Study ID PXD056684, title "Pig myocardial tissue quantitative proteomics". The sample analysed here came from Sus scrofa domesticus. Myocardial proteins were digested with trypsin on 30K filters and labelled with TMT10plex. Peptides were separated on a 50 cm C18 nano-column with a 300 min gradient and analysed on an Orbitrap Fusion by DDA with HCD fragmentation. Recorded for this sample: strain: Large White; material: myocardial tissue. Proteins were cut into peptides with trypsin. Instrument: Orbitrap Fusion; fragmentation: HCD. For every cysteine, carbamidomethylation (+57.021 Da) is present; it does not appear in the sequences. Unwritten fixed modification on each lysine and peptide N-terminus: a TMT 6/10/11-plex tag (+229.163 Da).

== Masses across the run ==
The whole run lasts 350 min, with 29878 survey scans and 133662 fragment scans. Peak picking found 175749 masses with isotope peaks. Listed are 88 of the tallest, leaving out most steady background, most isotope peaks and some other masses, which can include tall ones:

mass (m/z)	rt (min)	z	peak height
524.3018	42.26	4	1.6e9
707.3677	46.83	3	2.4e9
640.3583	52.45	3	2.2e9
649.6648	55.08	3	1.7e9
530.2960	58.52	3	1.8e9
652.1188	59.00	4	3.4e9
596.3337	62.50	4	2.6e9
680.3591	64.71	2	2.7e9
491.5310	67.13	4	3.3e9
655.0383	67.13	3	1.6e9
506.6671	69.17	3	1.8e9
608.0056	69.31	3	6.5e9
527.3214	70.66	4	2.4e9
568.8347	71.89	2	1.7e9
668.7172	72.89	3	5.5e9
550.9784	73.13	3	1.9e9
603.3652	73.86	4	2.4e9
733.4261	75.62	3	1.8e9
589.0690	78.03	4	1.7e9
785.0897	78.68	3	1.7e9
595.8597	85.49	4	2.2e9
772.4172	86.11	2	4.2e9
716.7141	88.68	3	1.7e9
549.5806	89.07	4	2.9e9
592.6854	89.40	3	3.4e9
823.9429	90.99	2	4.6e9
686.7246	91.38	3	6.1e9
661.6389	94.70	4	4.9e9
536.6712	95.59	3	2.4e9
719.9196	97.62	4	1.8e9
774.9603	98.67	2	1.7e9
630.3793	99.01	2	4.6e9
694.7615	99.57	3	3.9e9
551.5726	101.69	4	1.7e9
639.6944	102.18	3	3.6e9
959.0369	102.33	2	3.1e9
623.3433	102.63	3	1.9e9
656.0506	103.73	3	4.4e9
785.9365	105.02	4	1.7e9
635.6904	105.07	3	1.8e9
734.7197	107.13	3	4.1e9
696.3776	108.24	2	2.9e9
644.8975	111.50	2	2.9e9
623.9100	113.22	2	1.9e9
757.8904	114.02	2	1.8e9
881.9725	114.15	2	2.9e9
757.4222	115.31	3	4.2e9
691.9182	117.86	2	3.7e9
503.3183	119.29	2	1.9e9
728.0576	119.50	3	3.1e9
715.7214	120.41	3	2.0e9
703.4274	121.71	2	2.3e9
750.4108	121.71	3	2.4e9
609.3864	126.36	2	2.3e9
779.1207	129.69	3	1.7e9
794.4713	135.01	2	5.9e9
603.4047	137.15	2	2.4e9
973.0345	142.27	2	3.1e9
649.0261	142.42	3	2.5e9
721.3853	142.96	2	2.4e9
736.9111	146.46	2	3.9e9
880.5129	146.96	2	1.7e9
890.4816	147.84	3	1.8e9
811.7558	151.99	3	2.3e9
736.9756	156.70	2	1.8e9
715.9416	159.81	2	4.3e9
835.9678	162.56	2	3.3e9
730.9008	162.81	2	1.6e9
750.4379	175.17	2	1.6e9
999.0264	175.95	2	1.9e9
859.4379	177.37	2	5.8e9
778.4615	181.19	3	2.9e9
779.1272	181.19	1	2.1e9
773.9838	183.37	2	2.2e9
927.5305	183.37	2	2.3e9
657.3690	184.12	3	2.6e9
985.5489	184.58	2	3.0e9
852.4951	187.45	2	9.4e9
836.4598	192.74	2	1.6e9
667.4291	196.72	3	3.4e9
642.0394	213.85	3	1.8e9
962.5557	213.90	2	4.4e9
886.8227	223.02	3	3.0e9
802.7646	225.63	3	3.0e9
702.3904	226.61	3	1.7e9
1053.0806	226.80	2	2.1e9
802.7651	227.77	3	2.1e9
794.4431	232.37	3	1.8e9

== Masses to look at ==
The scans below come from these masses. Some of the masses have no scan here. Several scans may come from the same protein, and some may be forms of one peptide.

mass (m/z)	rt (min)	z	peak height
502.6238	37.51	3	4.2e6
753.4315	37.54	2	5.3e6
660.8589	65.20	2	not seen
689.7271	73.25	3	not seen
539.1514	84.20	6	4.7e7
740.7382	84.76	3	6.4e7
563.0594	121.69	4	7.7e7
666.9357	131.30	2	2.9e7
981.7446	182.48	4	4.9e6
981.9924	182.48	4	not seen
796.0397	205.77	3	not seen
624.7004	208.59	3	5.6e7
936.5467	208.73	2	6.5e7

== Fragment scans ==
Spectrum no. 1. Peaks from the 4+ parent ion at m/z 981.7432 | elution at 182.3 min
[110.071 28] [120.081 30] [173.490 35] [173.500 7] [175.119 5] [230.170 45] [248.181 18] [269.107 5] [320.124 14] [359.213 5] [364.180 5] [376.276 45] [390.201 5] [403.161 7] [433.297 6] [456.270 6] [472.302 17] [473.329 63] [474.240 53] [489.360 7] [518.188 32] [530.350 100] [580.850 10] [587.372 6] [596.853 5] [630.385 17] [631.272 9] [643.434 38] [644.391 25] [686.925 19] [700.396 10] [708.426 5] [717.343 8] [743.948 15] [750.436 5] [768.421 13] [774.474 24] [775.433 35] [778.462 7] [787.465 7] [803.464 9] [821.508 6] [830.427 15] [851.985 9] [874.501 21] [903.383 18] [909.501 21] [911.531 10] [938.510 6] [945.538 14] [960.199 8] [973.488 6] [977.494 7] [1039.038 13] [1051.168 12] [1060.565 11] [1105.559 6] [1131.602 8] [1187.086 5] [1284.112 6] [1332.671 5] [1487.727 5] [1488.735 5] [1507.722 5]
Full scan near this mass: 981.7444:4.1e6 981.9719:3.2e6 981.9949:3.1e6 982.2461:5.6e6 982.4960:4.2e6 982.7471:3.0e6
Likeliest peptide: TETIKEVINSEDGSDCGGTDVEFAHMLPGK
Est. probability: 99%
Also possible: n/a
From: Fibrinogen alpha chain (A0A8D1JIP8)
Peak assignments: [(110.071, "imm H"), (120.081, "imm F"), (230.170, "whole tag"), (269.107, "internal-HM"), (376.276, "y1"), (433.297, "y2"), (456.270, "y6^2"), (530.350, "y3"), (580.850, "b6^2"), (630.385, "b7^2"), (643.434, "y4"), (686.925, "b8^2"), (743.948, "b9^2"), (774.474, "y5"), (778.462, "b10-H2O^2"), (787.465, "b10^2"), (851.985, "b11^2"), (909.501, "b12^2"), (911.531, "y6"), (977.494, "prec-NH3^4"), (1039.038, "b15^2"), (1284.112, "b20^2")]

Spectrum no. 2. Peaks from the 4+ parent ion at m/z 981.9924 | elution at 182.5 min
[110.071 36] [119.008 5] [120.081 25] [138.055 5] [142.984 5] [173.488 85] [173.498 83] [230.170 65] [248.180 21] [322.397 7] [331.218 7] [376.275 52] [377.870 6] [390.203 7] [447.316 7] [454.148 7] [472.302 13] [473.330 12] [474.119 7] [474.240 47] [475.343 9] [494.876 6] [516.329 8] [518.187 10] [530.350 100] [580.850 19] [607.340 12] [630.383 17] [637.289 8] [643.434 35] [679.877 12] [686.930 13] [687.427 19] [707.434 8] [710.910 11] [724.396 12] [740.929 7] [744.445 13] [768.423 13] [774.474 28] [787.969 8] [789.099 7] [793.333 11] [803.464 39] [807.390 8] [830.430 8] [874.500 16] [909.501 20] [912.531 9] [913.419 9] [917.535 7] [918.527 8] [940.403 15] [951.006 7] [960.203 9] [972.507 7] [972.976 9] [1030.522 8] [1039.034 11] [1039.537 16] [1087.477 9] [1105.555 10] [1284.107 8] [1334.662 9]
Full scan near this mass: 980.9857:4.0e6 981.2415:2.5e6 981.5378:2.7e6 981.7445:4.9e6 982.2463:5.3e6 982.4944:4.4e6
Likeliest peptide: TETIKEVINSEDGSDCGGTDVEFAHMLPGK selected as M+1
Est. probability: 45%
Also possible: TETIKEVIN[+0.9840]SEDGSDCGGTDVEFAHMLPGK, 20%
From: Fibrinogen alpha chain (A0A8D1JIP8), if the peptide is right
Peak assignments, taking the likeliest candidate: [(110.071, "imm H"), (120.081, "imm F"), (230.170, "whole tag"), (331.218, "b1"), (376.275, "y1"), (516.329, "b5^2"), (530.350, "y3"), (580.850, "b6^2"), (630.383, "b7^2"), (643.434, "y4"), (686.930, "b8^2"), (687.427, "b8^2+i"), (774.474, "y5"), (909.501, "b12^2"), (1030.522, "b15-NH3^2"), (1039.034, "b15^2"), (1039.537, "b15^2+i"), (1284.107, "b20^2")]

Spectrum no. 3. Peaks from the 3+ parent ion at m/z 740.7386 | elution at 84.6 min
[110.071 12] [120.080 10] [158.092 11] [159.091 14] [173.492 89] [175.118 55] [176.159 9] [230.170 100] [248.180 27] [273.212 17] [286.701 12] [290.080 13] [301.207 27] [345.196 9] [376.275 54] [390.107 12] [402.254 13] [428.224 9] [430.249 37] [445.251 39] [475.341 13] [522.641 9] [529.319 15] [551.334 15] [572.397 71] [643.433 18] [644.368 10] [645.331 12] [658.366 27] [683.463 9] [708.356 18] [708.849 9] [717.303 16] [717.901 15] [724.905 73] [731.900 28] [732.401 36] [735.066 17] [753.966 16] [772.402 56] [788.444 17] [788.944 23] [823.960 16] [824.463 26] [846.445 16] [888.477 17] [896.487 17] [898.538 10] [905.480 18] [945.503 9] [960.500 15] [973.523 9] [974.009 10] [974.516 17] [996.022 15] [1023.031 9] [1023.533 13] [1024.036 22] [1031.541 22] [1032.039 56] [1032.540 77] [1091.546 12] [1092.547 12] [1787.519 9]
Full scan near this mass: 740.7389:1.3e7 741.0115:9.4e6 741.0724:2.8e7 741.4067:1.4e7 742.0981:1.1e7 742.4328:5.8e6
Likeliest peptide: AEVQDKGEFLAEGGGVR
Est. probability: 99%
Also possible: n/a
From: Fibrinogen alpha chain (A0A8D1JIP8)
Peak assignments: [(120.080, "imm F"), (158.092, "y1-NH3"), (175.118, "y1"), (230.170, "whole tag"), (273.212, "a1"), (301.207, "b1"), (402.254, "a2"), (428.224, "y5-NH3"), (430.249, "b2"), (445.251, "y5"), (529.319, "b3"), (645.331, "y7"), (658.366, "b8^2"), (724.905, "y12^2"), (731.900, "b9^2"), (732.401, "b9^2+i"), (735.066, "prec-NH3^3"), (772.402, "b5"), (788.444, "b10^2"), (788.944, "b10^2+i"), (823.960, "b11^2"), (824.463, "b11^2+i"), (846.445, "y14^2"), (888.477, "b12^2"), (905.480, "y9"), (945.503, "b14^2"), (960.500, "y16^2"), (974.009, "b15^2"), (974.516, "b15^2+i"), (1091.546, "y11"), (1092.547, "y11+i")]

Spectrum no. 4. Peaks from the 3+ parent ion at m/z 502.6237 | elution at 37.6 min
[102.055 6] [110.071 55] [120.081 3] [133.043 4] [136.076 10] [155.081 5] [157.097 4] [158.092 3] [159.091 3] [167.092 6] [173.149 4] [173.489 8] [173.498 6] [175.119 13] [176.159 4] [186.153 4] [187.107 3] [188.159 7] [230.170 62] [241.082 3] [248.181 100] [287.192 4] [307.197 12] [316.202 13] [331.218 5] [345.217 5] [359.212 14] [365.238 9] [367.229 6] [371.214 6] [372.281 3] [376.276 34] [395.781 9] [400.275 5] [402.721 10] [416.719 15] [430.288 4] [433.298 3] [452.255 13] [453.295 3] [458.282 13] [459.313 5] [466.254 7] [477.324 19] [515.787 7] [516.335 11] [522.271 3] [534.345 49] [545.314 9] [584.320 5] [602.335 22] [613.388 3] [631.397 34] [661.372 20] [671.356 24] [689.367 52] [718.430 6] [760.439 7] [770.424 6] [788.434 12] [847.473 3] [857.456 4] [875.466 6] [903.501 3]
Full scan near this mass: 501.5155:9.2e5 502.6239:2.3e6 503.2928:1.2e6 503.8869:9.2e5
Likeliest peptide: EVSGSVSPGTK
Est. probability: 99%
Also possible: n/a
From: Fibrinogen alpha chain (A0A8D1JIP8)
Peak assignments: [(102.055, "imm E"), (155.081, "internal-PG"), (187.107, "internal-VS"), (230.170, "whole tag"), (307.197, "y4-H2O^2"), (316.202, "y4^2"), (331.218, "a1"), (359.212, "b1"), (376.276, "y1"), (430.288, "a2"), (458.282, "b2"), (459.313, "y2-H2O"), (477.324, "y2"), (515.787, "y9-H2O^2"), (516.335, "y3-H2O"), (534.345, "y3"), (545.314, "b3"), (584.320, "b4-H2O"), (602.335, "b4"), (613.388, "y4-H2O"), (631.397, "y4"), (661.372, "a5"), (671.356, "b5-H2O"), (689.367, "b5"), (718.430, "y5"), (760.439, "a6"), (770.424, "b6-H2O"), (788.434, "b6"), (847.473, "a7"), (857.456, "b7-H2O"), (875.466, "b7")]

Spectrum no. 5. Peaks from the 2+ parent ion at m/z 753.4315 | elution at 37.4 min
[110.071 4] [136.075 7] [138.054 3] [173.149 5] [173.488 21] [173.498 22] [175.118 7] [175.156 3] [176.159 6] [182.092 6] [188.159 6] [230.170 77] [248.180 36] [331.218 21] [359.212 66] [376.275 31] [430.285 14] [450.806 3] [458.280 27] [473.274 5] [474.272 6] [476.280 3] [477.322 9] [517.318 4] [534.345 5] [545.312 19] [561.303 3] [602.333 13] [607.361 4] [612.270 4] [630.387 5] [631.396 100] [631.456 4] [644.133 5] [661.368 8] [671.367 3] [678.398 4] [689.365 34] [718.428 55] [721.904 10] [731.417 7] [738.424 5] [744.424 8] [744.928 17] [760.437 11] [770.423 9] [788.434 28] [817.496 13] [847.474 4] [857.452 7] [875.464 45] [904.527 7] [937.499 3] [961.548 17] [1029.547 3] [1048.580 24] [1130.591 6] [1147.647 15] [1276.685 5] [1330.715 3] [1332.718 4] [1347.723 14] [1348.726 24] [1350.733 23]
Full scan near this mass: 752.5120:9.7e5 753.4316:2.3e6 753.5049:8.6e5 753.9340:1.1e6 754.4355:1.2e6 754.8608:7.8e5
Same neutral mass as scan 4, in a different charge state and at about the same time. Shared peaks include scan 4's b5, b6, b7, y1, y2, y3, y4 and y5.
Likeliest peptide: EVSGSVSPGTK
Est. probability: 99%
Also possible: n/a
From: Fibrinogen alpha chain (A0A8D1JIP8)
Peak assignments: [(230.170, "whole tag"), (331.218, "a1"), (359.212, "b1"), (376.275, "y1"), (430.285, "a2"), (458.280, "b2"), (477.322, "y2"), (517.318, "a3"), (534.345, "y3"), (545.312, "b3"), (602.333, "b4"), (631.396, "y4"), (661.368, "a5"), (689.365, "b5"), (718.428, "y5"), (744.424, "prec-H2O^2"), (760.437, "a6"), (770.423, "b6-H2O"), (788.434, "b6"), (817.496, "y6"), (847.474, "a7"), (857.452, "b7-H2O"), (875.464, "b7"), (904.527, "y7"), (961.548, "y8"), (1029.547, "b9"), (1048.580, "y9"), (1130.591, "b10"), (1147.647, "y10")]

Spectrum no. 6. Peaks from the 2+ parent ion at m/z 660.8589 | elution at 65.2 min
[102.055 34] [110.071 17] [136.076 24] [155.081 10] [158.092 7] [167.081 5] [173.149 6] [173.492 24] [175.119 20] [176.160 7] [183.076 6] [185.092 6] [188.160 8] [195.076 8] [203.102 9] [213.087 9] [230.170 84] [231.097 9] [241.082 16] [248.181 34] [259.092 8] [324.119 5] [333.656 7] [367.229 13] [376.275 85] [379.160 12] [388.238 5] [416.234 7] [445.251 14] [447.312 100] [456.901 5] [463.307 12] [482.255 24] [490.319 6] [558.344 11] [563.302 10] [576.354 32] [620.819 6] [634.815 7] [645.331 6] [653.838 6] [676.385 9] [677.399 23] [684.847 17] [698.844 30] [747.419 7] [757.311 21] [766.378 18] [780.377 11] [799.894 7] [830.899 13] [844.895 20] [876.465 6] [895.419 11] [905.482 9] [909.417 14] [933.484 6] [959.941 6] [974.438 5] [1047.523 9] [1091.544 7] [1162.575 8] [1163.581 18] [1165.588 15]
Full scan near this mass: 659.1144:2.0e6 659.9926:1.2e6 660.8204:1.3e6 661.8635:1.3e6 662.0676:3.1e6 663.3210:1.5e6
Against scan 3, the neutral mass is about 899.49 Da lighter. Shared peaks include scan 3's y1, y5, y7 and y9.
Likeliest peptide: GEFLAEGGGVR
Est. probability: 90%
Also possible: n/a
From: Fibrinogen alpha chain (A0A8D1JIP8)
Peak assignments: [(102.055, "imm E"), (158.092, "y1-NH3"), (175.119, "y1"), (230.170, "whole tag"), (388.238, "a2"), (416.234, "b2"), (445.251, "y5"), (563.302, "b3"), (645.331, "y7"), (676.385, "b4"), (747.419, "b5"), (876.465, "b6"), (905.482, "y9"), (933.484, "b7"), (1047.523, "b9")]

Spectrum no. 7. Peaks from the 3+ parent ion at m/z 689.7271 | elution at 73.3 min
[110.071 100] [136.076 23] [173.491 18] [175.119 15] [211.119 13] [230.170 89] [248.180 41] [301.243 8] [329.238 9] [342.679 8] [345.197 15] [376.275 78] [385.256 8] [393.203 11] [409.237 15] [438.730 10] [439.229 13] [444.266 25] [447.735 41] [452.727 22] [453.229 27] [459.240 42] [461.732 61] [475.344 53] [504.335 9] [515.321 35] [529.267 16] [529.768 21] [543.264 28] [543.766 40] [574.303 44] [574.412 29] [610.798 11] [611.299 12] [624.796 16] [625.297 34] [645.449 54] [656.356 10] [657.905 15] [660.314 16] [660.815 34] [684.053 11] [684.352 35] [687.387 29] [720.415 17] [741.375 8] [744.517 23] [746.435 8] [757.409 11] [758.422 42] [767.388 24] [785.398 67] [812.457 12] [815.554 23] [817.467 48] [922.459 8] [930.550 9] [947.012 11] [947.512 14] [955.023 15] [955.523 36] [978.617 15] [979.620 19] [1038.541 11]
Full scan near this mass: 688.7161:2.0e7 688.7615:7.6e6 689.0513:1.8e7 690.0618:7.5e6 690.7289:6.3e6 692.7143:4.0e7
Likeliest peptide: VDLKDYENQQK
Est. probability: 90%
Also possible: n/a
From: Fibrinogen alpha chain (A0A8D1JIP8)
Peak assignments: [(136.076, "imm Y"), (230.170, "whole tag"), (301.243, "a1"), (329.238, "b1"), (376.275, "y1"), (444.266, "b2"), (504.335, "y2"), (515.321, "b5^2"), (684.053, "prec-NH3^3"), (746.435, "y4"), (812.457, "y9^2"), (1038.541, "y6")]
Probably mixed in: DNPQTHYYAVAVVK, 3+, precursor 688.38. Ions: b2 459.240, y2 475.344, y3 574.412, y4 645.449, b4 684.352, y5 744.517, b5 785.398, y6 815.554, b6 922.459, y7 978.617

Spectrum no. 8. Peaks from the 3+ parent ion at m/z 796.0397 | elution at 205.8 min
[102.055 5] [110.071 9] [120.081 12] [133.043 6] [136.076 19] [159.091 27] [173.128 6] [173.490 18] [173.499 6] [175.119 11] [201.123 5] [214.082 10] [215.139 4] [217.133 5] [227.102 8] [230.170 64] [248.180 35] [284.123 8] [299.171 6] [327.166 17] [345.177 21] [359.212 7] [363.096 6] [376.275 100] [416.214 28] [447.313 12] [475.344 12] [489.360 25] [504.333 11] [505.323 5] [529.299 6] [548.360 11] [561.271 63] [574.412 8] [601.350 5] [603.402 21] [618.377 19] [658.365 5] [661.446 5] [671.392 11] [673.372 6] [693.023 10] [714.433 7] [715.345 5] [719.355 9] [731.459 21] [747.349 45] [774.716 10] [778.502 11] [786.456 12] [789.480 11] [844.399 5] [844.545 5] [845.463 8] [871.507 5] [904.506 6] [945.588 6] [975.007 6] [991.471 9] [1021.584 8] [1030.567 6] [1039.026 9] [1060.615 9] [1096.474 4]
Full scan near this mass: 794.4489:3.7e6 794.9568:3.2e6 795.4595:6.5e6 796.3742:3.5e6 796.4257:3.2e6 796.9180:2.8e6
Likeliest peptide: ESDWPFCSDEDWNIK
Est. probability: 99%
Also possible: n/a
From: Fibrinogen alpha chain (A0A8D1JIP8)
Peak assignments: [(102.055, "imm E"), (120.081, "imm F"), (133.043, "imm C(cam)"), (159.091, "imm W"), (230.170, "whole tag"), (359.212, "b1"), (363.096, "internal-CSD"), (376.275, "y1"), (489.360, "y2"), (561.271, "b3"), (603.402, "y3"), (719.355, "a4"), (747.349, "b4"), (789.480, "y4"), (844.399, "b5"), (904.506, "y5"), (991.471, "b6")]

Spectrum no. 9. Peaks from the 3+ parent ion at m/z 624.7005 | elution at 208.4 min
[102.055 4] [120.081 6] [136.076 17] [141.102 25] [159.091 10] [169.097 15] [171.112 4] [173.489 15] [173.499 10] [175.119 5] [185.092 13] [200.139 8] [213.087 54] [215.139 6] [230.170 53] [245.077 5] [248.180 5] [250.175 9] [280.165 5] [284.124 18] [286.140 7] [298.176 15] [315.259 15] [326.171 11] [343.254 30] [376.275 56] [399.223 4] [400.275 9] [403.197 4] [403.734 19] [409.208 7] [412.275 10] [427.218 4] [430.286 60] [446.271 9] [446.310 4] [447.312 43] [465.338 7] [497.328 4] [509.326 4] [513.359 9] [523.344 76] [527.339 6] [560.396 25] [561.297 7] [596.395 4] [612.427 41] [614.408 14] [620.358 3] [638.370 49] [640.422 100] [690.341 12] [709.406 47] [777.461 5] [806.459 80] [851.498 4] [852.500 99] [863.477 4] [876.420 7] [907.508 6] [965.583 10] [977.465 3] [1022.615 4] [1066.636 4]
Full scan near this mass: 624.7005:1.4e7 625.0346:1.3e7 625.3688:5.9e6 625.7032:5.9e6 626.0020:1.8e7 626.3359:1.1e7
Likeliest peptide: ISPLPDITPADFK
Est. probability: 99%
Also possible: n/a
From: Fibrinogen alpha chain (A0A8D1JIP8)
Peak assignments: [(120.081, "imm F"), (141.102, "internal-PA-CO"), (169.097, "internal-PA"), (185.092, "internal-SP"), (213.087, "internal-PD"), (215.139, "internal-IT"), (230.170, "whole tag"), (280.165, "internal-SPL-H2O"), (284.124, "internal-PAD"), (298.176, "internal-SPL"), (315.259, "a1"), (326.171, "internal-LPD"), (343.254, "b1"), (376.275, "y1"), (403.734, "y5^2"), (412.275, "b2-H2O"), (427.218, "internal-PDIT"), (430.286, "b2"), (509.326, "b3-H2O"), (523.344, "y2"), (527.339, "b3"), (612.427, "a4"), (620.358, "y3-H2O"), (638.370, "y3"), (640.422, "b4"), (709.406, "y4"), (806.459, "y5"), (852.500, "b6"), (907.508, "y6"), (965.583, "b7"), (1066.636, "b8")]

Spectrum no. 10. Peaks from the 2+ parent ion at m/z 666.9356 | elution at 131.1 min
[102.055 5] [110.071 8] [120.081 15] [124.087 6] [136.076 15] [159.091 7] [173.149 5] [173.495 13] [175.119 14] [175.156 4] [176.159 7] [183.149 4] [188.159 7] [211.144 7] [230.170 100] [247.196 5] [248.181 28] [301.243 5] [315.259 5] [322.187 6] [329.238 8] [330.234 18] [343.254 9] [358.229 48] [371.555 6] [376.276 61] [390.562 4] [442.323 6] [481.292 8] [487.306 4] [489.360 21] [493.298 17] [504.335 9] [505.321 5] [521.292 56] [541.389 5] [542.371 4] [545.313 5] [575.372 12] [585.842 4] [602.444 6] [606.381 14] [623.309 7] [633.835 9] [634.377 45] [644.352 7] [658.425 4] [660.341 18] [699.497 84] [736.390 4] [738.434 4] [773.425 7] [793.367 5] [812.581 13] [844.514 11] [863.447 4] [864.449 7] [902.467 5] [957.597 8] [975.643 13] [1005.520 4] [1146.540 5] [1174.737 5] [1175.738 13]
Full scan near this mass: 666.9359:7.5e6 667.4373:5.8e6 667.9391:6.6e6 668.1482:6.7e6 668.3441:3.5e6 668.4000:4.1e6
Likeliest peptide: QYLPLIK
Est. probability: 99%
Also possible: n/a
From: Fibrinogen alpha chain (A0A8D1JIP8)
Peak assignments: [(136.076, "imm Y"), (183.149, "internal-LP-CO"), (211.144, "internal-LP"), (230.170, "whole tag"), (330.234, "a1"), (358.229, "b1"), (376.276, "y1"), (489.360, "y2"), (493.298, "a2"), (521.292, "b2"), (602.444, "y3"), (606.381, "a3"), (634.377, "b3"), (658.425, "prec-NH3^2"), (699.497, "y4"), (812.581, "y5"), (844.514, "b5"), (957.597, "b6"), (975.643, "y6")]
Probably mixed in: SIDDLEDELYAQK, 3+, precursor 666.35. Ions: y2 504.335, b3 545.313, y3 575.372, b4 660.341, y4 738.434, b5 773.425, b6 902.467, b8 1146.540

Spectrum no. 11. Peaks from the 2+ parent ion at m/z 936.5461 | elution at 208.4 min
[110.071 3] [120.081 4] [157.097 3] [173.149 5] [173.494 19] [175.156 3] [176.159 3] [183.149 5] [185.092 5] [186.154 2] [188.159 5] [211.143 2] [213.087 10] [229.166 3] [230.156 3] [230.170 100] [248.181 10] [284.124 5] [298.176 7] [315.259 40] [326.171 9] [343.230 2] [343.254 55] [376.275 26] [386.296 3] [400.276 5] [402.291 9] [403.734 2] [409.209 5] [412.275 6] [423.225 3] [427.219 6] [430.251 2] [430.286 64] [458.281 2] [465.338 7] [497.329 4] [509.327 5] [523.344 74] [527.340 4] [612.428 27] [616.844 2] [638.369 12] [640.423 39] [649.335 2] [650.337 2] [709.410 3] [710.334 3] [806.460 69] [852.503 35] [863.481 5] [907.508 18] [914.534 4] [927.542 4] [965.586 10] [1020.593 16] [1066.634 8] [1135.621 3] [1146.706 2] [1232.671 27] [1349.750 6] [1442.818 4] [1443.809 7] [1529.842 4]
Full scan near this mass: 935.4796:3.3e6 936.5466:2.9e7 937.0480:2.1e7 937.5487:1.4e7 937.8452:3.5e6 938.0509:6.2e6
Same neutral mass as scan 9, at another charge and at about the same time. Shared peaks include scan 9's b7, b8, y1, y2, y3, y4, y5 and y6.
Likeliest peptide: ISPLPDITPADFK
Est. probability: 99%
Also possible: n/a
From: Fibrinogen alpha chain (A0A8D1JIP8)
Peak assignments: [(120.081, "imm F"), (157.097, "internal-SP-CO"), (183.149, "internal-PL-CO"), (185.092, "internal-SP"), (211.143, "internal-PL"), (213.087, "internal-PD"), (230.170, "whole tag"), (284.124, "internal-PAD"), (298.176, "internal-SPL"), (315.259, "a1"), (326.171, "internal-LPD"), (343.254, "b1"), (376.275, "y1"), (402.291, "a2"), (412.275, "b2-H2O"), (423.225, "internal-PLPD"), (427.219, "internal-PDIT"), (430.286, "b2"), (509.327, "b3-H2O"), (523.344, "y2"), (527.340, "b3"), (612.428, "a4"), (616.844, "y9^2"), (638.369, "y3"), (640.423, "b4"), (709.410, "y4"), (806.460, "y5"), (852.503, "b6"), (907.508, "y6"), (927.542, "prec-H2O^2"), (965.586, "b7"), (1020.593, "y7"), (1066.634, "b8"), (1135.621, "y8"), (1232.671, "y9"), (1349.750, "b11"), (1442.818, "y11"), (1529.842, "y12")]

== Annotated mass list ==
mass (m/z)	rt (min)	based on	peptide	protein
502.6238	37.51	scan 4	EVSGSVSPGTK	Fibrinogen alpha chain (A0A8D1JIP8)
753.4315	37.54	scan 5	EVSGSVSPGTK	Fibrinogen alpha chain (A0A8D1JIP8)
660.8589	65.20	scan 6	GEFLAEGGGVR	Fibrinogen alpha chain (A0A8D1JIP8)
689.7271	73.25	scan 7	VDLKDYENQQK	Fibrinogen alpha chain (A0A8D1JIP8)
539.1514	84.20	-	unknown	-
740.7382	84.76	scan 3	AEVQDKGEFLAEGGGVR	Fibrinogen alpha chain (A0A8D1JIP8)
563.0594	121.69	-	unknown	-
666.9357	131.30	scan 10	QYLPLIK	Fibrinogen alpha chain (A0A8D1JIP8)
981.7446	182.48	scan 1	TETIKEVINSEDGSDCGGTDVEFAHMLPGK	Fibrinogen alpha chain (A0A8D1JIP8)
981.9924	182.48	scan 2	TETIKEVINSEDGSDCGGTDVEFAHMLPGK selected as M+1 (only a guess)	Fibrinogen alpha chain (A0A8D1JIP8), if the peptide is right
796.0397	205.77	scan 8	ESDWPFCSDEDWNIK	Fibrinogen alpha chain (A0A8D1JIP8)
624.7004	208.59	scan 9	ISPLPDITPADFK	Fibrinogen alpha chain (A0A8D1JIP8)
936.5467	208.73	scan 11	ISPLPDITPADFK	Fibrinogen alpha chain (A0A8D1JIP8)

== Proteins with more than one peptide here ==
- Scans 1, 3, 4, 5, 6, 7, 8, 9, 10 and 11: 8 peptides of Fibrinogen alpha chain (A0A8D1JIP8). These scans cover residues 20-36, 50-64, 193-203, 220-239, 480-490 and 541-570 of its 923 residues. Scan 2 may belong here too.